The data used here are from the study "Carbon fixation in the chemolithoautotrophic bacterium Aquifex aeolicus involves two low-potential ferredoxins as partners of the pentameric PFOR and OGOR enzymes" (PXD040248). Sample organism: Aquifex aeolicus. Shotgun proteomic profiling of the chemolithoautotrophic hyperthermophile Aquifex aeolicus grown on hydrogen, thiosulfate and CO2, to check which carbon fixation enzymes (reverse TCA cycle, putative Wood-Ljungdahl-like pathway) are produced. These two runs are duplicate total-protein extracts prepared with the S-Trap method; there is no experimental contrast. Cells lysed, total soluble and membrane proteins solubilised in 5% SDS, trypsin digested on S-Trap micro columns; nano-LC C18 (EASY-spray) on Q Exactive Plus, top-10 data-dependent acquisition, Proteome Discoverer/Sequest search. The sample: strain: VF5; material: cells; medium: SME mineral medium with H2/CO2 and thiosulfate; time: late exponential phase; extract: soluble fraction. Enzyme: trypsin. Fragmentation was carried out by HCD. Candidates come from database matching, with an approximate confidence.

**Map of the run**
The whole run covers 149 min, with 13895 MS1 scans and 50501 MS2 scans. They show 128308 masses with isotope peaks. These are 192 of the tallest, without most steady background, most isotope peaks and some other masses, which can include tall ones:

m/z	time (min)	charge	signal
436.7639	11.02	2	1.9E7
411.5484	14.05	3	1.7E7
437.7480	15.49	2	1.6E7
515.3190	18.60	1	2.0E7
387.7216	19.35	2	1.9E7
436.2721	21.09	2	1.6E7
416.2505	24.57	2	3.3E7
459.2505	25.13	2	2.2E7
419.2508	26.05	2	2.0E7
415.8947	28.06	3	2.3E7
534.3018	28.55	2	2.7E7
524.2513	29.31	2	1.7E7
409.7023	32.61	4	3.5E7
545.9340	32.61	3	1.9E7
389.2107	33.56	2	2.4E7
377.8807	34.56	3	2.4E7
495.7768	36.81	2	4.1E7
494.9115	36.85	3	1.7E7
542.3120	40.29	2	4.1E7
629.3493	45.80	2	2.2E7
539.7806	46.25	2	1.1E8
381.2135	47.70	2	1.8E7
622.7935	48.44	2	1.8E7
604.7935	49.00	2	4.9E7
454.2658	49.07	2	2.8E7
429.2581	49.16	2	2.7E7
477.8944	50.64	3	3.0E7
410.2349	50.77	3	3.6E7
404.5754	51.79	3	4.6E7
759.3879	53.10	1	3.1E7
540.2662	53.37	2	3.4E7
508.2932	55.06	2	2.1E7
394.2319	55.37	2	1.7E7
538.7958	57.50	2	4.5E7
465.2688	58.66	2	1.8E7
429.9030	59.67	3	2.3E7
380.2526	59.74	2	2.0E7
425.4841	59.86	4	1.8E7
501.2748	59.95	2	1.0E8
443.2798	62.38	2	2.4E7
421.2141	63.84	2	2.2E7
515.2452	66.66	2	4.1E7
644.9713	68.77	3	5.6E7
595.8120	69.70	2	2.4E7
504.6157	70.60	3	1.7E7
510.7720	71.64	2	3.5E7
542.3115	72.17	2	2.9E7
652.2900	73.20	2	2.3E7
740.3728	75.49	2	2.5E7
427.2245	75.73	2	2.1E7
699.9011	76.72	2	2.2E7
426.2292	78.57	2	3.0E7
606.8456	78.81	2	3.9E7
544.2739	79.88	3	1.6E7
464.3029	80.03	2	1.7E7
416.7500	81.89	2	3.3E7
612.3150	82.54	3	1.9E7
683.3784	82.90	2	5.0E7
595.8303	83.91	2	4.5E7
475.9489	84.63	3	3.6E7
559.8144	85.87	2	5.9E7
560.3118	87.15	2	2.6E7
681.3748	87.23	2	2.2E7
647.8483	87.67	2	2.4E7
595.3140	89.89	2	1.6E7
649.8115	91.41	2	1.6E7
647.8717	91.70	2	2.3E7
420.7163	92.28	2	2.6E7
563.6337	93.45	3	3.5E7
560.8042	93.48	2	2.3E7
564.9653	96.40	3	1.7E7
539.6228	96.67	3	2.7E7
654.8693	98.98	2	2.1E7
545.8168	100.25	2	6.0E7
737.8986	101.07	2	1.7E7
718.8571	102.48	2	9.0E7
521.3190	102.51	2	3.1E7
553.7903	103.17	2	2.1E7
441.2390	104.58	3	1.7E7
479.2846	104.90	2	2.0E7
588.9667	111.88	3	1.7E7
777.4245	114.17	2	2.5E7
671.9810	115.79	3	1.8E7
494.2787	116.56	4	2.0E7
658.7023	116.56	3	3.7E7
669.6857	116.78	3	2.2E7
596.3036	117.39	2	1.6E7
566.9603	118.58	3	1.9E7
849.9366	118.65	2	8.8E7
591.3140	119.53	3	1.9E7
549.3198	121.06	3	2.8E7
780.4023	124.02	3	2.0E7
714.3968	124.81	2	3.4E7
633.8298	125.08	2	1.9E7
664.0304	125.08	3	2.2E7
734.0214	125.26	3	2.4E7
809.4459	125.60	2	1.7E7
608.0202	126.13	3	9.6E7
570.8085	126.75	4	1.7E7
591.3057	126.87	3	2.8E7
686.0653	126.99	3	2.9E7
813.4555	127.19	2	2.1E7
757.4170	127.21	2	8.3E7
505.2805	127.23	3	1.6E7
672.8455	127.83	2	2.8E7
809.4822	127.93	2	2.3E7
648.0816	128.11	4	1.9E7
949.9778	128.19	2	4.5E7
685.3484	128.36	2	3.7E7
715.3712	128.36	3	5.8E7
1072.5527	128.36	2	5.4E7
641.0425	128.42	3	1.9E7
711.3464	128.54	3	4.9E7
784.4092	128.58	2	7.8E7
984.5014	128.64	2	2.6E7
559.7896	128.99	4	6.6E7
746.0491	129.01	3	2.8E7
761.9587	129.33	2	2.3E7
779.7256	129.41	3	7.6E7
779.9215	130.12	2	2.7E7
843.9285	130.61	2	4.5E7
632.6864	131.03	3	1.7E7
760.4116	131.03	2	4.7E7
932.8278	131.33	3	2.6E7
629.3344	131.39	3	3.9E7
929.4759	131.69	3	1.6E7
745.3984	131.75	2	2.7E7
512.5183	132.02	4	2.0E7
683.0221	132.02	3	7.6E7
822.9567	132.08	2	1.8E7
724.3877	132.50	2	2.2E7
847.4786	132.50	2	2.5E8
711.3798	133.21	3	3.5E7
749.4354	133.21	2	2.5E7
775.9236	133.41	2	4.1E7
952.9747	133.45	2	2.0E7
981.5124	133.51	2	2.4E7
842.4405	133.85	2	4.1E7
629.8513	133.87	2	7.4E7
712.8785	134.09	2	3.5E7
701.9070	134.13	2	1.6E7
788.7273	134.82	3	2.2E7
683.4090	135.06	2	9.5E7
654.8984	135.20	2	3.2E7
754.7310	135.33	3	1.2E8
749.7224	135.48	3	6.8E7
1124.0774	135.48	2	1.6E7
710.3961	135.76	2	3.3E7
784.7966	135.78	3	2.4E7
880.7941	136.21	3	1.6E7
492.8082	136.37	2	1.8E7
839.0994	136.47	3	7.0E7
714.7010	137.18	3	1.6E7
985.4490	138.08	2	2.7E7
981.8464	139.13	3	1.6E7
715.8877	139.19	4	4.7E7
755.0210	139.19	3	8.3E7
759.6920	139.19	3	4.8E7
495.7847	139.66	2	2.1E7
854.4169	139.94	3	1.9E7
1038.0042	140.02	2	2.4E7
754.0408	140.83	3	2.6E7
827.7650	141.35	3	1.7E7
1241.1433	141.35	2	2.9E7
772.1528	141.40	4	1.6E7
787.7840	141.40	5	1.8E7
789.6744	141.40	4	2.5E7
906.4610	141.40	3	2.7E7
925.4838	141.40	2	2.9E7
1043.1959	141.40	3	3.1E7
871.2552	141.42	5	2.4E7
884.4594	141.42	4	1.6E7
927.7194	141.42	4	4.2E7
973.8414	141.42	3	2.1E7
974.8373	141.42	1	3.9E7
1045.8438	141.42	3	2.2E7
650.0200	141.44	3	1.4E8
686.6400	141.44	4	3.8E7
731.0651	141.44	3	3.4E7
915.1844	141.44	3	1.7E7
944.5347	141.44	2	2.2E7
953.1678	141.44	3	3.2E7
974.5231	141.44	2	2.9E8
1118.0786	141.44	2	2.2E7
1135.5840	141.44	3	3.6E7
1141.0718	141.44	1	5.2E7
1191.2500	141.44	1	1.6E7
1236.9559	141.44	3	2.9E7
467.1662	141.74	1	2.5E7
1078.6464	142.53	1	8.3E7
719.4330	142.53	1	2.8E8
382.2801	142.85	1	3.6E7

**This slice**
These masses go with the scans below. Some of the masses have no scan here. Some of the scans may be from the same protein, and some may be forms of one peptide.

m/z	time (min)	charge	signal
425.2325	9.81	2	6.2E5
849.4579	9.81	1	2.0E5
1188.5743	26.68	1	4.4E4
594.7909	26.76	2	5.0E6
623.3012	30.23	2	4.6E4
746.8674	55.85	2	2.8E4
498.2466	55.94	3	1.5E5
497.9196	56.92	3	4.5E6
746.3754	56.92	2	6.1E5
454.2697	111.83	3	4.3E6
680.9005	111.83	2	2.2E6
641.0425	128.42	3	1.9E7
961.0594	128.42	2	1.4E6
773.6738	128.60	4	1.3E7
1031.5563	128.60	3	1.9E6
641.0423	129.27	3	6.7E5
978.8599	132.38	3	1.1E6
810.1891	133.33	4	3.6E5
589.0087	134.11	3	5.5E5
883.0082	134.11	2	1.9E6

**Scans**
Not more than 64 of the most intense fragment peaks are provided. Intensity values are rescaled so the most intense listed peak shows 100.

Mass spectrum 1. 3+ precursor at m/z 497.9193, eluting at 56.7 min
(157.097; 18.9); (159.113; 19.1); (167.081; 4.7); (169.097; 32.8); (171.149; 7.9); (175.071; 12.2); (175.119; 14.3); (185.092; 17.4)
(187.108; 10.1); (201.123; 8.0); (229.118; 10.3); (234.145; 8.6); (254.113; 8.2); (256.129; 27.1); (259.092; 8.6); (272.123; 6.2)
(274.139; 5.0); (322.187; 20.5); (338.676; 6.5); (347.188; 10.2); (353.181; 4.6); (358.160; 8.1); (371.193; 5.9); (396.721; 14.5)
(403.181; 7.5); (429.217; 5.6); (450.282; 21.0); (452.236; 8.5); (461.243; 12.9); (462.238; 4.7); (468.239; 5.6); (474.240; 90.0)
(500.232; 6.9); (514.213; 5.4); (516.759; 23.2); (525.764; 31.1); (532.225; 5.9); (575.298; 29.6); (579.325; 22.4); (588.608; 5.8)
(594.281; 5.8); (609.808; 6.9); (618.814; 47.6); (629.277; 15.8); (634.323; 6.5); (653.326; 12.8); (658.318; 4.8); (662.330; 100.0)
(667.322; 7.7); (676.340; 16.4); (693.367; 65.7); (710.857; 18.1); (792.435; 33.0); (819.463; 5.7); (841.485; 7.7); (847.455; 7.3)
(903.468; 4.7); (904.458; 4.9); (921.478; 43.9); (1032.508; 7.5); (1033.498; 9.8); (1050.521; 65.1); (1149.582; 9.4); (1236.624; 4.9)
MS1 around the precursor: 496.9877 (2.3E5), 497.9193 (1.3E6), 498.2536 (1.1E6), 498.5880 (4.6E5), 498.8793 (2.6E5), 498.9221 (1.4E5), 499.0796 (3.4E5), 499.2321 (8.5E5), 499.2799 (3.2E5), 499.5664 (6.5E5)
Peptide matches:
1. APSSVEEVNEKFR (prob. 99%)
Source protein: Glyceraldehyde-3-phosphate dehydrogenase (gap, O67161)
Peak identities: 175.119 y1 | 322.187 y2 | 450.282 y3 | 579.325 y4 | 693.367 y5 | 347.188 y5++ | 792.435 y6 | 396.721 y6++ | 921.478 y7 | 461.243 y7++ | 1050.521 y8 | 525.764 y8++ | 1149.582 y9 | 575.298 y9++ | 1236.624 y10 | 618.814 y10++ | 662.330 y11++ | 710.857 y12++ | 474.240 y12+++ | 169.097 b2 | 256.129 b3 | 676.340 y5-NH3 | 338.676 y5-NH3++ | 903.468 y7-H2O | 904.458 y7-NH3 | 452.236 y7-H2O++ | 1032.508 y8-H2O | 1033.498 y8-NH3 | 516.759 y8-H2O++ | 609.808 y10-H2O++ | 653.326 y11-H2O++ | 157.097 internal PS-CO | 159.113 internal SV-CO | 167.081 internal PS-H2O | 175.071 internal SS | 185.092 internal PS | 187.108 internal SV | 201.123 internal VE-CO | 229.118 internal VE | 254.113 internal PSS-H2O | 259.092 internal EE | 272.123 internal PSS | 274.139 internal SSV | 358.160 internal VEE | 371.193 internal PSSV | 403.181 internal SSVE | 500.232 internal PSSVE | 629.277 internal PSSVEE

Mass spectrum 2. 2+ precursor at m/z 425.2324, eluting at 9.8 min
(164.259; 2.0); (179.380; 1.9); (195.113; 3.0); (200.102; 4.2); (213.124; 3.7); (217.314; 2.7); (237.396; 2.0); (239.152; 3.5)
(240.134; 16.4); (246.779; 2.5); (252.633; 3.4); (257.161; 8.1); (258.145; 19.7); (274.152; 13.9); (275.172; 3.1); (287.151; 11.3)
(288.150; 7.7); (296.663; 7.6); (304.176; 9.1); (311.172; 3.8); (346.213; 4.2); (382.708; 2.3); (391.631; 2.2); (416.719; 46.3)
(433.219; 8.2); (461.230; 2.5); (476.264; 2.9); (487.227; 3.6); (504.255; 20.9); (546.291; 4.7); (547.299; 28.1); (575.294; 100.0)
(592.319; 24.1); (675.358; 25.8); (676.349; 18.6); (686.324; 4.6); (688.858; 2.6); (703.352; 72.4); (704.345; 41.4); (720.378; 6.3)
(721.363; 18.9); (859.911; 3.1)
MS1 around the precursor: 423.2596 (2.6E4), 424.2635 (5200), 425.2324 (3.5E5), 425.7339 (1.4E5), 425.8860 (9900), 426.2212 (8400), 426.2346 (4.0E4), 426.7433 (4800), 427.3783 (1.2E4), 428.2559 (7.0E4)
Peptide matches:
1. FREAAQK (prob. 99%)
Source protein: Glyceraldehyde-3-phosphate dehydrogenase (gap, O67161)
Peak identities: 275.172 y2 | 346.213 y3 | 546.291 y5 | 304.176 b2 | 433.219 b3 | 504.255 b4 | 252.633 b4++ | 575.294 b5 | 288.150 b5++ | 703.352 b6 | 257.161 y2-H2O | 258.145 y2-NH3 | 287.151 b2-NH3 | 487.227 b4-NH3 | 686.324 b6-NH3 | 476.264 a4 | 547.299 a5 | 675.358 a6 | 416.719 precursor-NH3++ | 200.102 internal AQ

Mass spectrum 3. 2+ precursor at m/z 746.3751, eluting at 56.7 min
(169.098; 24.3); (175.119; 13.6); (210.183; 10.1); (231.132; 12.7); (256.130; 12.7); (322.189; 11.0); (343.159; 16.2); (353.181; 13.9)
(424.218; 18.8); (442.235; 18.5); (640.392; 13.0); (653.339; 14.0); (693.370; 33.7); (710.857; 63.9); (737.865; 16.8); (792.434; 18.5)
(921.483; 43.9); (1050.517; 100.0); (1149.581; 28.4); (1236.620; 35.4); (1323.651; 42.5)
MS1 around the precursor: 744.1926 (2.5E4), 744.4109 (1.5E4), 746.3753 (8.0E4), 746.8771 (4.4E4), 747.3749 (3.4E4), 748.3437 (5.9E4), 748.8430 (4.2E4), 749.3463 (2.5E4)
The same neutral mass as scan 1, in a different charge state and at about the same time. The peaks in common include that scan's y2, y5, y6, y7, y8, y9, y10 and y12++.
Peptide matches:
1. APSSVEEVNEKFR (prob. 99%)
Source protein: Glyceraldehyde-3-phosphate dehydrogenase (gap, O67161)
Peak identities: 175.119 y1 | 322.189 y2 | 693.370 y5 | 792.434 y6 | 921.483 y7 | 1050.517 y8 | 1149.581 y9 | 1236.620 y10 | 1323.651 y11 | 710.857 y12++ | 169.098 b2 | 256.130 b3 | 343.159 b4 | 442.235 b5 | 424.218 b5-H2O | 737.865 precursor-NH3++

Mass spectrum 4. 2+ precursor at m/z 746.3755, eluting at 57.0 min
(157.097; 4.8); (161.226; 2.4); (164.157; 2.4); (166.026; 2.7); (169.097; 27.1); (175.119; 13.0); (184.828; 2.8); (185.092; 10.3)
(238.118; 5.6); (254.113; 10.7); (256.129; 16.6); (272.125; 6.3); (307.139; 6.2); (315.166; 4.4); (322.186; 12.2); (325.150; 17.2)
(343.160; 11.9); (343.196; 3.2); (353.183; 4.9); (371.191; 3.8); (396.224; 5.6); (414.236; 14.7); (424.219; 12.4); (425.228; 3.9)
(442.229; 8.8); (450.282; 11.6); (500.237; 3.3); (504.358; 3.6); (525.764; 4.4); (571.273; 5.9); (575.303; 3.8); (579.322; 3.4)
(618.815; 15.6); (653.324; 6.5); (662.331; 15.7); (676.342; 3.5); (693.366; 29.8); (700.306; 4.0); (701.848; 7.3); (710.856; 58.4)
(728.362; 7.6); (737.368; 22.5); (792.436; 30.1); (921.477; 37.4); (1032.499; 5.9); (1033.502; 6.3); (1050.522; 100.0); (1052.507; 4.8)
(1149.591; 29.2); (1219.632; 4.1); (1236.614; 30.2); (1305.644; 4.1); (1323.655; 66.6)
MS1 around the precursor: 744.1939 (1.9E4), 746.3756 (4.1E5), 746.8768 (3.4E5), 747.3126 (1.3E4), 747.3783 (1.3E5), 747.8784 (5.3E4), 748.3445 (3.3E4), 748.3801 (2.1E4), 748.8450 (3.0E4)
The same neutral mass as scan 1, at another charge and at about the same time. Recurring here: scan 1's y8, y8++, y9, y9++, y10, y10++, y11++ and y12++.
Peptide matches:
1. APSSVEEVNEKFR (prob. 99%)
Source protein: Glyceraldehyde-3-phosphate dehydrogenase (gap, O67161)
Peak identities: 175.119 y1 | 322.186 y2 | 450.282 y3 | 579.322 y4 | 693.366 y5 | 792.436 y6 | 921.477 y7 | 1050.522 y8 | 525.764 y8++ | 1149.591 y9 | 575.303 y9++ | 1236.614 y10 | 618.815 y10++ | 1323.655 y11 | 662.331 y11++ | 710.856 y12++ | 169.097 b2 | 256.129 b3 | 343.160 b4 | 442.229 b5 | 571.273 b6 | 676.342 y5-NH3 | 1032.499 y8-H2O | 1033.502 y8-NH3 | 1305.644 y11-H2O | 653.324 y11-H2O++ | 701.848 y12-H2O++ | 238.118 b3-H2O | 325.150 b4-H2O | 424.219 b5-H2O | 315.166 a4 | 414.236 a5 | 737.368 precursor-H2O++ | 157.097 internal PS-CO | 185.092 internal PS | 254.113 internal PSS-H2O | 272.125 internal PSS | 371.191 internal PSSV | 500.237 internal PSSVE

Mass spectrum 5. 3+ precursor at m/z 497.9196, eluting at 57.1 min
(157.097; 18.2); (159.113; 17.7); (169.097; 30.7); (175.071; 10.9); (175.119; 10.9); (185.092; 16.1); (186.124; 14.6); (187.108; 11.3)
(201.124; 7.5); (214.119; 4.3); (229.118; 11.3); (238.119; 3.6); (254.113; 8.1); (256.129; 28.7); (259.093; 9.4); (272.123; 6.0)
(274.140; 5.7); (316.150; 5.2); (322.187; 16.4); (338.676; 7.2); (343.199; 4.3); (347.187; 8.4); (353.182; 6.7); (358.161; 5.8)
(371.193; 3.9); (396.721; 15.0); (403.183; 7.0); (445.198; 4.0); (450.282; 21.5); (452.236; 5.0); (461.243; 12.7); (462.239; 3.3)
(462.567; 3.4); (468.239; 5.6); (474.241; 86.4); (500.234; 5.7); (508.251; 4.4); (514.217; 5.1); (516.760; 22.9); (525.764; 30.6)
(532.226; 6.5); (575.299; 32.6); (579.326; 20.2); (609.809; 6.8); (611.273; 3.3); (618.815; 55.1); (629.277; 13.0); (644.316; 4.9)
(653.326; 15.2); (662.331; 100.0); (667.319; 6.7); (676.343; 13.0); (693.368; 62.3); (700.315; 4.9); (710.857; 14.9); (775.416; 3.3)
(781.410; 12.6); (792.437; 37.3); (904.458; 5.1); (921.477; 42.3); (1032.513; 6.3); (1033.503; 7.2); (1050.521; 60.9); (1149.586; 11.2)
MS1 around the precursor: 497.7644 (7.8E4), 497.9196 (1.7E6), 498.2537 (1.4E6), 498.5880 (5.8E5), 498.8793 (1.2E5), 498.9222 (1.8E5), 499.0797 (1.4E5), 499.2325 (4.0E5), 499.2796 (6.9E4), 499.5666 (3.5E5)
Same neutral mass as scan 4, in a different charge state and at about the same time. Shared peaks include scan 4's y7, y8, y8++, y9, y9++, y10++, y11++ and y12++.
Peptide matches:
1. APSSVEEVNEKFR (prob. 99%)
Source protein: Glyceraldehyde-3-phosphate dehydrogenase (gap, O67161)
Peak identities: 175.119 y1 | 322.187 y2 | 450.282 y3 | 579.326 y4 | 693.368 y5 | 347.187 y5++ | 792.437 y6 | 396.721 y6++ | 921.477 y7 | 461.243 y7++ | 1050.521 y8 | 525.764 y8++ | 1149.586 y9 | 575.299 y9++ | 618.815 y10++ | 662.331 y11++ | 710.857 y12++ | 474.241 y12+++ | 169.097 b2 | 256.129 b3 | 700.315 b7 | 676.343 y5-NH3 | 338.676 y5-NH3++ | 775.416 y6-NH3 | 904.458 y7-NH3 | 452.236 y7-H2O++ | 1032.513 y8-H2O | 1033.503 y8-NH3 | 516.760 y8-H2O++ | 609.809 y10-H2O++ | 653.326 y11-H2O++ | 238.119 b3-H2O | 157.097 internal PS-CO | 159.113 internal SV-CO | 175.071 internal SS | 185.092 internal PS | 186.124 internal VN-CO | 187.108 internal SV | 201.124 internal VE-CO | 214.119 internal VN | 229.118 internal VE | 254.113 internal PSS-H2O | 259.093 internal EE | 272.123 internal PSS | 274.140 internal SSV | 316.150 internal SVE | 358.161 internal VEE | 371.193 internal PSSV | 403.183 internal SSVE | 500.234 internal PSSVE | 629.277 internal PSSVEE

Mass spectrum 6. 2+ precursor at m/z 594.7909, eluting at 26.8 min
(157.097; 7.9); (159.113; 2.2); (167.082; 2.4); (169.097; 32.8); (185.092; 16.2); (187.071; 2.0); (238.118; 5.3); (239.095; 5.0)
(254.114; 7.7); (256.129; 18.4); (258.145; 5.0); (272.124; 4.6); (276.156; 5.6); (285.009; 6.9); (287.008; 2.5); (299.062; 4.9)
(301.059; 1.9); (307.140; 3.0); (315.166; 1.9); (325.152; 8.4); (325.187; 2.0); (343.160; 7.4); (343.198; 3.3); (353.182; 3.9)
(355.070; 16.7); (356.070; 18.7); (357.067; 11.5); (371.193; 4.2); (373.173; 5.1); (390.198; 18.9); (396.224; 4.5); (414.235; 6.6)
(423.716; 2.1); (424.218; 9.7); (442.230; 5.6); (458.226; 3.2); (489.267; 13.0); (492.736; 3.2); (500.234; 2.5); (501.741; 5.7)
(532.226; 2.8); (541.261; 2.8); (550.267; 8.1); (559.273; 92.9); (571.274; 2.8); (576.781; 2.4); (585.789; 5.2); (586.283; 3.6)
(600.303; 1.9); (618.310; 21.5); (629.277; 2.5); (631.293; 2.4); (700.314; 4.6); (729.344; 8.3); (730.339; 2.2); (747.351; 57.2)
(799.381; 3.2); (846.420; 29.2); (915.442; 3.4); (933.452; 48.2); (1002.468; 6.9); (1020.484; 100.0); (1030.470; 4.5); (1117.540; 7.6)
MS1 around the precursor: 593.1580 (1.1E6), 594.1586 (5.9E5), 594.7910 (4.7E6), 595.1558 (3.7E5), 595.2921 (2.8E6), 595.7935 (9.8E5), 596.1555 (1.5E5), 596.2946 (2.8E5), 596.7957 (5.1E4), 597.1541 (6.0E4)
Compared with scan 3, the neutral mass is about 303.17 Da lighter. The peaks in common include that scan's b2, b3, b4 and b5. Shifted by that mass: scan 3's y5 to 390.198 (y3 here), y6 to 489.267 (y4 here), y7 to 618.310 (y5 here), y8 to 747.351 (y6 here), y9 to 846.420 (y7 here).
Peptide matches:
1. APSSVEEVNEK (prob. 99%)
Source protein: Glyceraldehyde-3-phosphate dehydrogenase (gap, O67161)
Peak identities: 276.156 y2 | 390.198 y3 | 489.267 y4 | 618.310 y5 | 747.351 y6 | 846.420 y7 | 423.716 y7++ | 933.452 y8 | 1020.484 y9 | 1117.540 y10 | 559.273 y10++ | 169.097 b2 | 256.129 b3 | 343.160 b4 | 442.230 b5 | 571.274 b6 | 700.314 b7 | 799.381 b8 | 258.145 y2-H2O | 373.173 y3-NH3 | 600.303 y5-H2O | 729.344 y6-H2O | 915.442 y8-H2O | 458.226 y8-H2O++ | 1002.468 y9-H2O | 501.741 y9-H2O++ | 550.267 y10-H2O++ | 238.118 b3-H2O | 325.152 b4-H2O | 424.218 b5-H2O | 315.166 a4 | 414.235 a5 | 585.789 precursor-H2O++ | 586.283 precursor-NH3++ | 157.097 internal PS-CO | 167.082 internal PS-H2O | 185.092 internal PS | 254.114 internal PSS-H2O | 272.124 internal PSS | 371.193 internal PSSV | 500.234 internal PSSVE | 629.277 internal PSSVEE

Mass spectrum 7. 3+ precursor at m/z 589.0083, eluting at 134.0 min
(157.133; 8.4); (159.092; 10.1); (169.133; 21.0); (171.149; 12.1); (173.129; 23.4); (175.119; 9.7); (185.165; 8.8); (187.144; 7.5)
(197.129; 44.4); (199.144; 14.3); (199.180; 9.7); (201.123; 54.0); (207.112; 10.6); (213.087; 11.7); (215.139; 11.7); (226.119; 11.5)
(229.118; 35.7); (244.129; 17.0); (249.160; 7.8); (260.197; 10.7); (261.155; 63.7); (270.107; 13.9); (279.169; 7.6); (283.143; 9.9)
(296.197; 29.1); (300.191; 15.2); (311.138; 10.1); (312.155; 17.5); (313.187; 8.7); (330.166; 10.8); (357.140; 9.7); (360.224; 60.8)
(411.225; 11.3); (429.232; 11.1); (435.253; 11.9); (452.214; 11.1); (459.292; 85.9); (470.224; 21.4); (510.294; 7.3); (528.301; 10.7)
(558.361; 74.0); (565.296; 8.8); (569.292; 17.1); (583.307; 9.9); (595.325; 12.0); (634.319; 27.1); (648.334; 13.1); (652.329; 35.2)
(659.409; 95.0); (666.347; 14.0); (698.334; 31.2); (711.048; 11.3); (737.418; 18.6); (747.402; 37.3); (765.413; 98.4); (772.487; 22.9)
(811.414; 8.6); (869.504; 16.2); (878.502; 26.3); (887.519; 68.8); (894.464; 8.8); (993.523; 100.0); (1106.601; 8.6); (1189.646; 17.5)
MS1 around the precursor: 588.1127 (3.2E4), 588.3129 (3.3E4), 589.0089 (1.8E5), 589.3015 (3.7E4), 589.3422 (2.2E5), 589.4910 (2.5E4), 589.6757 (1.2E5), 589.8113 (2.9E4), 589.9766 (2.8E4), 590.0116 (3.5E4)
Peptide matches:
1. VPVPDGSLIDLTVVVNK (prob. 95%)
Source protein: Glyceraldehyde-3-phosphate dehydrogenase (gap, O67161)
Peak identities: 261.155 y2 | 360.224 y3 | 459.292 y4 | 558.361 y5 | 659.409 y6 | 772.487 y7 | 887.519 y8 | 197.129 b2 | 296.197 b3 | 565.296 b6 | 652.329 b7 | 765.413 b8 | 878.502 b9 | 993.523 b10 | 1106.601 b11 | 244.129 y2-NH3 | 869.504 y8-H2O | 435.253 y8-H2O++ | 634.319 b7-H2O | 747.402 b8-H2O | 1189.646 b12-H2O | 169.133 a2 | 737.418 a8 | 171.149 internal VV-CO | 173.129 internal SL-CO | 187.144 internal LT-CO | 199.144 internal VV | 201.123 internal SL | 213.087 internal PD | 215.139 internal LT | 229.118 internal ID | 270.107 internal PDG | 300.191 internal TVV | 312.155 internal VPD | 313.187 internal VVN | 330.166 internal DLT | 357.140 internal PDGS | 429.232 internal SLID | 470.224 internal PDGSL | 583.307 internal PDGSLI

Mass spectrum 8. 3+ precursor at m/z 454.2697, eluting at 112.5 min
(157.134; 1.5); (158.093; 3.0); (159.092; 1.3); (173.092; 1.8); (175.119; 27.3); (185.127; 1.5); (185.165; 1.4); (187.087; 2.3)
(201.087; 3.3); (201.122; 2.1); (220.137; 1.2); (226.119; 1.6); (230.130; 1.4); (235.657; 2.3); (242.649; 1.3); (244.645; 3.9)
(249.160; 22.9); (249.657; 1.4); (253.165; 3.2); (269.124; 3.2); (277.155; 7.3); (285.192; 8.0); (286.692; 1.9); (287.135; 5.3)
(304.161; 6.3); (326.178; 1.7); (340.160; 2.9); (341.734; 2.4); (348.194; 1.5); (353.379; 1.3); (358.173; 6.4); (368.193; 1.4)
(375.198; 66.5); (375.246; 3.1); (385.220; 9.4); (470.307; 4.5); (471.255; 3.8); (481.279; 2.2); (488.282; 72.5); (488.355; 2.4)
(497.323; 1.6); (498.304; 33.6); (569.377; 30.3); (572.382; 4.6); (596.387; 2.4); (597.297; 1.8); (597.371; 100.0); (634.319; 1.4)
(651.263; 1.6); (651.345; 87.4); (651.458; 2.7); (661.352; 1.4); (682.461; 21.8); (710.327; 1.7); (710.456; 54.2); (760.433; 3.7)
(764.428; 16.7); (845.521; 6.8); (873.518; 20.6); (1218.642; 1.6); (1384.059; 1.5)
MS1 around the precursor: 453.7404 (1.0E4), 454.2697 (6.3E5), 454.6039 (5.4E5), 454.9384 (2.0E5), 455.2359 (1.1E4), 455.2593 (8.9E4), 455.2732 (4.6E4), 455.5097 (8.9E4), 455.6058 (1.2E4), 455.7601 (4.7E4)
Peptide matches:
1. LRDLVIYLAER (prob. 99%)
Source protein: Glyceraldehyde-3-phosphate dehydrogenase (gap, O67161)
Peak identities: 175.119 y1 | 304.161 y2 | 375.198 y3 | 488.282 y4 | 244.645 y4++ | 651.345 y5 | 326.178 y5++ | 764.428 y6 | 385.220 b3 | 498.304 b4 | 249.657 b4++ | 597.371 b5 | 710.456 b6 | 873.518 b7 | 158.093 y1-NH3 | 287.135 y2-NH3 | 358.173 y3-NH3 | 471.255 y4-NH3 | 634.319 y5-NH3 | 253.165 b2-NH3 | 368.193 b3-NH3 | 481.279 b4-NH3 | 470.307 a4 | 569.377 a5 | 682.461 a6 | 845.521 a7 | 157.134 internal LA-CO | 173.092 internal AE-CO | 185.127 internal LA | 201.087 internal AE | 249.160 internal IY-CO | 277.155 internal IY | 348.194 internal YLA

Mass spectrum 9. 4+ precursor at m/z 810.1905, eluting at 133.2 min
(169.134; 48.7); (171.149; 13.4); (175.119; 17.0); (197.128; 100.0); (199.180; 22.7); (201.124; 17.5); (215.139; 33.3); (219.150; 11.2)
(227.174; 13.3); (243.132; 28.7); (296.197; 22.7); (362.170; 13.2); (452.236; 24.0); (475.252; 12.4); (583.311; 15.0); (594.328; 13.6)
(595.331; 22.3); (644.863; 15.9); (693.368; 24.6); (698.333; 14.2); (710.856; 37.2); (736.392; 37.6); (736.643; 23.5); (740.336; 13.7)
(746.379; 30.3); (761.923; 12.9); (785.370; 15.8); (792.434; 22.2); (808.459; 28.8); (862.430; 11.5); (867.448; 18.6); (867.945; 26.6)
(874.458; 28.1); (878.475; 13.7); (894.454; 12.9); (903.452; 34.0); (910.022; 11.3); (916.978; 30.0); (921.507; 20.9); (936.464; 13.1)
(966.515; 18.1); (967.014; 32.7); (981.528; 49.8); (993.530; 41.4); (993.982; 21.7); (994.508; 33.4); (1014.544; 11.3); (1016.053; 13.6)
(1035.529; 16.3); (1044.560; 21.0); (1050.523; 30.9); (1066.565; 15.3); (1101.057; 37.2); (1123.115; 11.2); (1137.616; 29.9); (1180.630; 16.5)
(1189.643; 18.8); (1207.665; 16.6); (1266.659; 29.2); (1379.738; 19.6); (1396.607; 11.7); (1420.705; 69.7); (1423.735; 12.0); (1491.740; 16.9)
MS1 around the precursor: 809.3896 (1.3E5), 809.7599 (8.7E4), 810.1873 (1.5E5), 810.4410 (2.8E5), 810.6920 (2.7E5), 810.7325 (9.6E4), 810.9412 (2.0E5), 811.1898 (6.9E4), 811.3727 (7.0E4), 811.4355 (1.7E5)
Relative to scan 7, this peptide measures about 1472.73 Da heavier. Shared peaks include scan 7's b2, b3 and b10.
Peptide matches:
1. VPVPDGSLIDLTVVVNKAPSSVEEVNEKFR (prob. 99%)
Source protein: Glyceraldehyde-3-phosphate dehydrogenase (gap, O67161)
Peak identities: 175.119 y1 | 693.368 y5 | 792.434 y6 | 1050.523 y8 | 1420.705 y12 | 710.856 y12++ | 1491.740 y13 | 746.379 y13++ | 867.448 y15++ | 916.978 y16++ | 966.515 y17++ | 1016.053 y18++ | 1066.565 y19++ | 1123.115 y20++ | 1180.630 y21++ | 981.528 y27+++ | 736.392 y27++++ | 1014.544 y28+++ | 197.128 b2 | 296.197 b3 | 993.530 b10 | 1207.665 b12 | 452.236 y7-H2O++ | 1189.643 b12-H2O | 169.134 a2 | 199.180 internal LI-CO | 201.124 internal SL | 215.139 internal LT | 227.174 internal LI | 583.311 internal PDGSLI | 736.643 y27++++ isotope | 867.945 y15++ isotope | 967.014 y17++ isotope

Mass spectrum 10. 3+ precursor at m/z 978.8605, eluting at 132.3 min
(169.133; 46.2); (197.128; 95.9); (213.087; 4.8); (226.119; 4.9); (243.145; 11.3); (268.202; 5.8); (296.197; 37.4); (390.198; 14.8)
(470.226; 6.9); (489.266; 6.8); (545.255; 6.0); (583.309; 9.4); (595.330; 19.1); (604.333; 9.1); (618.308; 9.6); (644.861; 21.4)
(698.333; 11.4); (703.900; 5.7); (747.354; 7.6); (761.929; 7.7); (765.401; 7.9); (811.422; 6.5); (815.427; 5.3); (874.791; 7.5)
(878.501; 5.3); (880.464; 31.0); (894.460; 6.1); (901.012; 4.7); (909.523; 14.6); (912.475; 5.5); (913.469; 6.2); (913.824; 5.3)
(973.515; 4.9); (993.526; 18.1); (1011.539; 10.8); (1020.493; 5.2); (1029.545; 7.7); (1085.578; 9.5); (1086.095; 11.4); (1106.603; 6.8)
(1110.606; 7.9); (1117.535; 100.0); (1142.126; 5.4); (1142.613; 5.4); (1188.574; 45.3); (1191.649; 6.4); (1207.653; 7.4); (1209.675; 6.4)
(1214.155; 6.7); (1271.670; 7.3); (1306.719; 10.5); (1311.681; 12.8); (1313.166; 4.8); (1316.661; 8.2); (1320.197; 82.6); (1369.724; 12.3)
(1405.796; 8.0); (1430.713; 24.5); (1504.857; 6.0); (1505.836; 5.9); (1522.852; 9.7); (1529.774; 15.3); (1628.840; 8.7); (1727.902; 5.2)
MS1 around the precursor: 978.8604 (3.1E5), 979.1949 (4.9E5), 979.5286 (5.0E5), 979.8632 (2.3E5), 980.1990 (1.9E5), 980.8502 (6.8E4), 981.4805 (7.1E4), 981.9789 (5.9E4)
Compared with scan 9, this peptide measures about 303.17 Da lighter. The peaks in common include that scan's b2, b3, b10 and b12. Shifted by that mass: scan 9's y5 to 390.198 (y3 here), y6 to 489.266 (y4 here), y8 to 747.354 (y6 here), y12 to 1117.535 (y10 here), y13 to 1188.574 (y11 here).
Peptide matches:
1. VPVPDGSLIDLTVVVNKAPSSVEEVNEK (prob. 98%)
Source protein: Glyceraldehyde-3-phosphate dehydrogenase (gap, O67161)
Peak identities: 390.198 y3 | 489.266 y4 | 618.308 y5 | 747.354 y6 | 1020.493 y9 | 1117.535 y10 | 1188.574 y11 | 1316.661 y12 | 1430.713 y13 | 1529.774 y14 | 1628.840 y15 | 1727.902 y16 | 1085.578 y20++ | 1142.126 y21++ | 1214.155 y23++ | 1271.670 y24++ | 1320.197 y25++ | 880.464 y25+++ | 1369.724 y26++ | 197.128 b2 | 296.197 b3 | 765.401 b8 | 878.501 b9 | 993.526 b10 | 1106.603 b11 | 1207.653 b12 | 1306.719 b13 | 1405.796 b14 | 1504.857 b15 | 909.523 b18++ | 1311.681 y25-NH3++ | 901.012 b18-NH3++ | 1086.095 b22-NH3++ | 169.133 a2 | 268.202 a3 | 213.087 internal PD | 243.145 internal NK | 470.226 internal PDGSL | 583.309 internal PDGSLI

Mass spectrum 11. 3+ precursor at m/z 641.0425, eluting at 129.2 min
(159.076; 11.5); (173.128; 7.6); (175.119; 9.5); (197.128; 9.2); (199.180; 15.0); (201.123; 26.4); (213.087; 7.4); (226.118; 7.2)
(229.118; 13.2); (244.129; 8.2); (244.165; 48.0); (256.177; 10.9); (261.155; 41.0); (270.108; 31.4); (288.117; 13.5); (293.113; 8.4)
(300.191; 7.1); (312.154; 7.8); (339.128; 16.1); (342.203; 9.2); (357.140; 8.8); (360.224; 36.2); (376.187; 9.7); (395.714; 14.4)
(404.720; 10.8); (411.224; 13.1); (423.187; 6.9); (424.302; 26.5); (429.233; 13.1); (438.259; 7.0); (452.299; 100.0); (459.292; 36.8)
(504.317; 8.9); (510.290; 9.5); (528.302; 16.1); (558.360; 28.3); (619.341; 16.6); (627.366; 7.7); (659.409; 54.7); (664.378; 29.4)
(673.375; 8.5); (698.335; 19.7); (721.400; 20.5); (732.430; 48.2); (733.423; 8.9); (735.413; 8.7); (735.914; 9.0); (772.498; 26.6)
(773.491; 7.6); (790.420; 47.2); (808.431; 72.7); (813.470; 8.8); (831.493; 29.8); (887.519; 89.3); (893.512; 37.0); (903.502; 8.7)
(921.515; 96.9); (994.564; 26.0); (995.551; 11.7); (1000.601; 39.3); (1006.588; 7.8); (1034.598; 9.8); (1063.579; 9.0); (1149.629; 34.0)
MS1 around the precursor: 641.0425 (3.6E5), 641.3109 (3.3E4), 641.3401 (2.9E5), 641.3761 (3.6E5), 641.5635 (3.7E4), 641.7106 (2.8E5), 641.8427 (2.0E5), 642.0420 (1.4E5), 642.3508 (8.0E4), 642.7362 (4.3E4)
Relative to scan 7, this peptide measures about 156.10 Da heavier. Shared peaks include scan 7's y2, y3, y4, y5, y6, y7 and y8. Moved by the same mass: scan 7's b3 to 452.299 (b4 here), b6 to 721.400 (b7 here), b7 to 808.431 (b8 here), b8 to 921.515 (b9 here), b9 to 1034.598 (b10 here).
Peptide matches:
1. RVPVPDGSLIDLTVVVNK (prob. 99%)
Source protein: Glyceraldehyde-3-phosphate dehydrogenase (gap, O67161)
Peak identities: 261.155 y2 | 360.224 y3 | 459.292 y4 | 558.360 y5 | 659.409 y6 | 772.498 y7 | 887.519 y8 | 1000.601 y9 | 735.413 y14++ | 256.177 b2 | 452.299 b4 | 664.378 b6 | 721.400 b7 | 808.431 b8 | 404.720 b8++ | 921.515 b9 | 1034.598 b10 | 1149.629 b11 | 244.129 y2-NH3 | 790.420 b8-H2O | 395.714 b8-H2O++ | 903.502 b9-H2O | 673.375 b13-H2O++ | 424.302 a4 | 173.128 internal SL-CO | 197.128 internal VP | 201.123 internal SL | 213.087 internal PD | 229.118 internal ID | 270.108 internal PDG | 300.191 internal TVV | 312.154 internal VPD | 342.203 internal LID | 357.140 internal PDGS | 429.233 internal SLID | 735.914 y14++ isotope
Likely also present: GTEYVIDFLPK, 2+, precursor 641.34. Ions: 159.076 b2 | 244.165 y2 | 288.117 b3 | 504.317 y4 | 619.341 y5 | 732.430 y6 | 831.493 y7 | 994.564 y8

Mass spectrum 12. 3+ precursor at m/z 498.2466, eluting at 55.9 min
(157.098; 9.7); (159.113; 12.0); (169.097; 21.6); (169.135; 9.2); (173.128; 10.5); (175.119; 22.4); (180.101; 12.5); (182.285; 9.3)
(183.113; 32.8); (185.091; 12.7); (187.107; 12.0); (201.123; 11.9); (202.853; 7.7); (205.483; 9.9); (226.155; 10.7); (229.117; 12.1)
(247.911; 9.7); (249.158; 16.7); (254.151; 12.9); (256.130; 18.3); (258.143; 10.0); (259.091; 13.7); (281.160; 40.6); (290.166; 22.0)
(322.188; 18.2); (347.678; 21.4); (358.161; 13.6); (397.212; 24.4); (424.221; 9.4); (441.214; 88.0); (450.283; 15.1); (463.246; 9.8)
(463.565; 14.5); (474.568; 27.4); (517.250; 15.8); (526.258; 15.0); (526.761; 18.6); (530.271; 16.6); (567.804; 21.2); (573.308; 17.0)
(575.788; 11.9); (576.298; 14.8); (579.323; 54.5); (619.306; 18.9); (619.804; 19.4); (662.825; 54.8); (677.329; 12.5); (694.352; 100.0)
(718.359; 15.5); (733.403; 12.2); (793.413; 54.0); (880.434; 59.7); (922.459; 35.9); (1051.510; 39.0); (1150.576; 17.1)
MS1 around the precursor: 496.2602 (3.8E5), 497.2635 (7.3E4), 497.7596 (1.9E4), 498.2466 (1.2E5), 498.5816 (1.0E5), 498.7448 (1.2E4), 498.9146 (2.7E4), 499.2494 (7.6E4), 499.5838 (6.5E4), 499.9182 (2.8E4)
Compared with scan 5, the neutral mass is about 0.98 Da heavier. Shared peaks include scan 5's b2, b3, y1, y2, y3 and y4. Moved by the same mass, divided by the ion's charge: scan 5's y5 to 694.352, y5++ to 347.678, y6 to 793.413, y6++ to 397.212, y7 to 922.459.
Peptide matches:
1. APSSVEEVN(+0.98)EKFR (prob. 99%)
Source protein: Glyceraldehyde-3-phosphate dehydrogenase (gap, O67161)
Peak identities: 175.119 y1 | 322.188 y2 | 450.283 y3 | 579.323 y4 | 290.166 y4++ | 694.352 y5 | 347.678 y5++ | 793.413 y6 | 397.212 y6++ | 922.459 y7 | 1051.510 y8 | 526.258 y8++ | 1150.576 y9 | 575.788 y9++ | 619.306 y10++ | 662.825 y11++ | 474.568 y12+++ | 169.097 b2 | 256.130 b3 | 281.160 y4-H2O++ | 677.329 y5-NH3 | 517.250 y8-H2O++ | 424.221 b5-H2O | 157.098 internal PS-CO | 159.113 internal SV-CO | 185.091 internal PS | 187.107 internal SV | 201.123 internal VE-CO | 229.117 internal VE | 258.143 internal EK | 259.091 internal EE | 358.161 internal VEE | 526.761 y8++ isotope | 619.804 y10++ isotope

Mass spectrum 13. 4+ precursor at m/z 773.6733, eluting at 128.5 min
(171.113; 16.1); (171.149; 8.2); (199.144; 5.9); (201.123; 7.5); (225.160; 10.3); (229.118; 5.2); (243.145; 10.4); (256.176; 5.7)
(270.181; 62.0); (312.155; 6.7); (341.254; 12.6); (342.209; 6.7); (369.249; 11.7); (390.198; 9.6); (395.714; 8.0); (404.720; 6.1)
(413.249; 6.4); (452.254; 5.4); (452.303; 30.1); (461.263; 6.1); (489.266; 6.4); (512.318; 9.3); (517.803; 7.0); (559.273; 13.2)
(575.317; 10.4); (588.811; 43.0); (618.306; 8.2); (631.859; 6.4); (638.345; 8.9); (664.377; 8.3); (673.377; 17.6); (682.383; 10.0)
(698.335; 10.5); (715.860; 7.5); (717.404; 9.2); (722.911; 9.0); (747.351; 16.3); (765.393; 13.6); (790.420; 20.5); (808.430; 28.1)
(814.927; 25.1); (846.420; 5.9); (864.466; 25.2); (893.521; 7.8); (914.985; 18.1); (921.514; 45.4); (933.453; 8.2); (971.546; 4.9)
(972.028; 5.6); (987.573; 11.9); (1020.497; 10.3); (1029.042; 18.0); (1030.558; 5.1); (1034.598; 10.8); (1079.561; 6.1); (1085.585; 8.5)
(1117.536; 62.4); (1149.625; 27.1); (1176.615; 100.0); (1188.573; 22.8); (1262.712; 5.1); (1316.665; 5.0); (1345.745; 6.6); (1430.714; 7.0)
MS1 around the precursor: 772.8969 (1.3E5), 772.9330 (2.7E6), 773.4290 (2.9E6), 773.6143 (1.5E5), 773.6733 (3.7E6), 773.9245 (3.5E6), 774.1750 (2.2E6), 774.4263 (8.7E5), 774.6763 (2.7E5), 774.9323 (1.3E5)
Peptide matches:
1. RVPVPDGSLIDLTVVVNKAPSSVEEVNEK as its M+1 isotope (prob. 99%)
Source protein: Glyceraldehyde-3-phosphate dehydrogenase (gap, O67161)
Peak identities: 390.198 y3 | 489.266 y4 | 618.306 y5 | 747.351 y6 | 846.420 y7 | 933.453 y8 | 1117.536 y10 | 559.273 y10++ | 1188.573 y11 | 1316.665 y12 | 1430.714 y13 | 715.860 y13++ | 765.393 y14++ | 814.927 y15++ | 864.466 y16++ | 914.985 y17++ | 1029.042 y19++ | 1085.585 y20++ | 256.176 b2 | 664.377 b6 | 808.430 b8 | 404.720 b8++ | 921.514 b9 | 461.263 b9++ | 1034.598 b10 | 517.803 b10++ | 1149.625 b11 | 575.317 b11++ | 1262.712 b12 | 631.859 b12++ | 682.383 b13++ | 987.573 b19++ | 790.420 b8-H2O | 395.714 b8-H2O++ | 452.254 b9-H2O++ | 1345.745 b13-H2O | 673.377 b13-H2O++ | 722.911 b14-H2O++ | 893.521 a9 | 171.149 internal VV-CO | 199.144 internal VV | 201.123 internal SL | 229.118 internal ID | 243.145 internal NK | 312.155 internal VPD | 413.249 internal VNKA

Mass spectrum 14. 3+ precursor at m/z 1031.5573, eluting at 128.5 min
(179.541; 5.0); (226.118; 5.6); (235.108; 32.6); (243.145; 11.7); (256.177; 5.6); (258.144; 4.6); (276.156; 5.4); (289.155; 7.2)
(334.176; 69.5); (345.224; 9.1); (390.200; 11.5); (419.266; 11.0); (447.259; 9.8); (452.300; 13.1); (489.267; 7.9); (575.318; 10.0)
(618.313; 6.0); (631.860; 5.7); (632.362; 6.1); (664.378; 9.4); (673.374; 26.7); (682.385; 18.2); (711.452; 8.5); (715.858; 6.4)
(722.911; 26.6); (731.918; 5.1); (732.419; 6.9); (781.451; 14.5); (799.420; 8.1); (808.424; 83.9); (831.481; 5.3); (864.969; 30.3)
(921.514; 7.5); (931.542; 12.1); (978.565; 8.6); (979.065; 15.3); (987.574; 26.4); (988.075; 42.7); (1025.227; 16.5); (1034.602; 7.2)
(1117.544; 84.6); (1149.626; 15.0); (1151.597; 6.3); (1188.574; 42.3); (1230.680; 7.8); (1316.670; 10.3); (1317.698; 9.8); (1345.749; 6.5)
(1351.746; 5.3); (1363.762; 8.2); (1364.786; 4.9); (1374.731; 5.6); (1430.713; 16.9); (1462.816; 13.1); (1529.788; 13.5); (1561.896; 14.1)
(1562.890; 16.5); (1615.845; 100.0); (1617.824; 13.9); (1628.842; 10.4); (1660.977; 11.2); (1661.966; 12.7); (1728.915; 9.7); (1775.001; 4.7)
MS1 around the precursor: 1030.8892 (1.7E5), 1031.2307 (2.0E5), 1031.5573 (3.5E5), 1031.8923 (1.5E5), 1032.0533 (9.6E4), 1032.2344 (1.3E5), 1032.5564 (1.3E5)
Peptide matches:
1. RVPVPDGSLIDLTVVVNKAPSSVEEVNEK as its M+2 isotope (prob. 90%)
Source protein: Glyceraldehyde-3-phosphate dehydrogenase (gap, O67161)
Peak identities: 276.156 y2 | 390.200 y3 | 489.267 y4 | 618.313 y5 | 1117.544 y10 | 1188.574 y11 | 1316.670 y12 | 1430.713 y13 | 715.858 y13++ | 1529.788 y14 | 1628.842 y15 | 256.177 b2 | 452.300 b4 | 664.378 b6 | 808.424 b8 | 921.514 b9 | 1034.602 b10 | 1149.626 b11 | 575.318 b11++ | 631.860 b12++ | 1363.762 b13 | 682.385 b13++ | 1462.816 b14 | 731.918 b14++ | 1561.896 b15 | 781.451 b15++ | 1660.977 b16 | 1775.001 b17 | 987.574 b19++ | 258.144 y2-H2O | 1345.749 b13-H2O | 673.374 b13-H2O++ | 722.911 b14-H2O++ | 978.565 b19-H2O++ | 979.065 b19-NH3++ | 1025.227 precursor-NH3+++ | 243.145 internal NK | 632.362 b12++ isotope | 732.419 b14++ isotope | 988.075 b19++ isotope | 1562.890 b15 isotope | 1661.966 b16 isotope

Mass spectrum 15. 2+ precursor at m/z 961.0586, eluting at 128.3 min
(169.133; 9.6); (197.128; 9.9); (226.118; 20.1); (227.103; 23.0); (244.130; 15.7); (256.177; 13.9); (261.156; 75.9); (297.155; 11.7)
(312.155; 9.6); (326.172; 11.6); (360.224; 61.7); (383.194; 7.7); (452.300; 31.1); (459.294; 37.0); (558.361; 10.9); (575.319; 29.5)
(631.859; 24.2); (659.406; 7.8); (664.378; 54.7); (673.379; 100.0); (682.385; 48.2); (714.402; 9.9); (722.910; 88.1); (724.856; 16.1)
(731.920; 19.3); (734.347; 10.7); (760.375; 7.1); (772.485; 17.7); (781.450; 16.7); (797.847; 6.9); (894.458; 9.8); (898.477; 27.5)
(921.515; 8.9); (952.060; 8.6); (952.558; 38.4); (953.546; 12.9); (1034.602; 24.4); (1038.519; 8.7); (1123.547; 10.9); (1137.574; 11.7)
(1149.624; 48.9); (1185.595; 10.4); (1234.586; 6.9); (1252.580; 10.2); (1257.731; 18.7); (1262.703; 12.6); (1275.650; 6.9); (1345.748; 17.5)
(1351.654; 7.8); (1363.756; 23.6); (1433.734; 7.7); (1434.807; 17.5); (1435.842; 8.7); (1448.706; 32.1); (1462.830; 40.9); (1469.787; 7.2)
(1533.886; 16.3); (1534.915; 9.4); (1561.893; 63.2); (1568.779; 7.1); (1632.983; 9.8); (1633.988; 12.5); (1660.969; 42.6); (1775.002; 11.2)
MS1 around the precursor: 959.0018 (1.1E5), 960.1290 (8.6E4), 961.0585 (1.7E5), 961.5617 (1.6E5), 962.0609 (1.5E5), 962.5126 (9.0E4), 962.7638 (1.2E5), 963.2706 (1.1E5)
The same neutral mass as scan 11, at another charge. Shared peaks include that scan's b10, b11, y2, y3, y4, y5, y6 and y7.
Peptide matches:
1. RVPVPDGSLIDLTVVVNK (prob. 99%)
Source protein: Glyceraldehyde-3-phosphate dehydrogenase (gap, O67161)
Peak identities: 261.156 y2 | 360.224 y3 | 459.294 y4 | 558.361 y5 | 659.406 y6 | 772.485 y7 | 1257.731 y12 | 256.177 b2 | 452.300 b4 | 664.378 b6 | 921.515 b9 | 1034.602 b10 | 1149.624 b11 | 575.319 b11++ | 1262.703 b12 | 631.859 b12++ | 1363.756 b13 | 682.385 b13++ | 1462.830 b14 | 731.920 b14++ | 1561.893 b15 | 781.450 b15++ | 1660.969 b16 | 1775.002 b17 | 244.130 y2-NH3 | 1345.748 b13-H2O | 673.379 b13-H2O++ | 722.910 b14-H2O++ | 952.060 precursor-H2O++ | 952.558 precursor-NH3++ | 169.133 internal VP-CO | 197.128 internal VP | 312.155 internal VPD

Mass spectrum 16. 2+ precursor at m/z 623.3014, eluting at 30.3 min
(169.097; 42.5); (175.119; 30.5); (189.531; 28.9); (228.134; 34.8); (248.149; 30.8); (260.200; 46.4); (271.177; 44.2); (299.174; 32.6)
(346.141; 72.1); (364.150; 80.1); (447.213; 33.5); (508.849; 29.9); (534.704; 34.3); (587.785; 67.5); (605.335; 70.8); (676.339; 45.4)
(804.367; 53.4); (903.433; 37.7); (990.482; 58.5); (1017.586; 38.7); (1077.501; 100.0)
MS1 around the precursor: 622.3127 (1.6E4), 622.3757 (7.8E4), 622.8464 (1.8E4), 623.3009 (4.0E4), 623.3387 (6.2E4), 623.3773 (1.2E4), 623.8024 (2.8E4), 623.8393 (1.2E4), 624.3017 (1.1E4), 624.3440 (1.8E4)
Against scan 6, the neutral mass is about 57.02 Da heavier. Recurring here: scan 6's b2. Moved by the same mass: that scan's y3 to 447.213, y6 to 804.367, y7 to 903.433, y8 to 990.482, y9 to 1077.501.
Peptide matches:
1. APSSVEEVNE(+57.02)K (prob. 55%)
2. APSSVE(+57.02)EVNEK (prob. 10%)
3. APSSVEE(+57.02)VNEK (prob. 10%)
The doubt is over which residue is modified.
Source protein: Glyceraldehyde-3-phosphate dehydrogenase (gap, O67161), if the peptide is right
Peak identities for the leading candidate: 447.213 y3 | 804.367 y6 | 903.433 y7 | 990.482 y8 | 1077.501 y9 | 587.785 y10++ | 169.097 b2 | 228.134 a3

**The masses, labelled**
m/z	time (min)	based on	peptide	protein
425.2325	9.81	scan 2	FREAAQK	gap
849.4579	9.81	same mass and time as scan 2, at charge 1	FREAAQK	gap
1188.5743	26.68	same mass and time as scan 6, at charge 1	APSSVEEVNEK	gap
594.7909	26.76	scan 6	APSSVEEVNEK	gap
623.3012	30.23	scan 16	APSSVEEVNE(+57.02)K (uncertain)	gap, if the peptide is right
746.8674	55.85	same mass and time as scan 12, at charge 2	APSSVEEVN(+0.98)EKFR	gap
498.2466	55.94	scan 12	APSSVEEVN(+0.98)EKFR	gap
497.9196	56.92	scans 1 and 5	APSSVEEVNEKFR	gap
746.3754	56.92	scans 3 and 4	APSSVEEVNEKFR	gap
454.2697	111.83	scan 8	LRDLVIYLAER	gap
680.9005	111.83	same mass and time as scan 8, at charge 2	LRDLVIYLAER	gap
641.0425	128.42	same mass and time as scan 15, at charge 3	RVPVPDGSLIDLTVVVNK	gap
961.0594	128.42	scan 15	RVPVPDGSLIDLTVVVNK	gap
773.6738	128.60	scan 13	RVPVPDGSLIDLTVVVNKAPSSVEEVNEK as its M+1 isotope	gap
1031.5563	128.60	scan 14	RVPVPDGSLIDLTVVVNKAPSSVEEVNEK as its M+2 isotope	gap
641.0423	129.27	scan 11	RVPVPDGSLIDLTVVVNK	gap
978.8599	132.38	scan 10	VPVPDGSLIDLTVVVNKAPSSVEEVNEK	gap
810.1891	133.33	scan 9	VPVPDGSLIDLTVVVNKAPSSVEEVNEKFR	gap
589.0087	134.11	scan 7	VPVPDGSLIDLTVVVNK	gap
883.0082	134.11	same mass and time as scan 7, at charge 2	VPVPDGSLIDLTVVVNK	gap

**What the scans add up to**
- Scans 1, 2, 3, 4, 5, 6, 7, 8, 9, 10, 11, 12, 13, 14 and 15: 9 peptides of Glyceraldehyde-3-phosphate dehydrogenase (gap, O67161). These scans cover residues 233-268 and 330-340 of its 342 residues. Scan 16 may belong here too.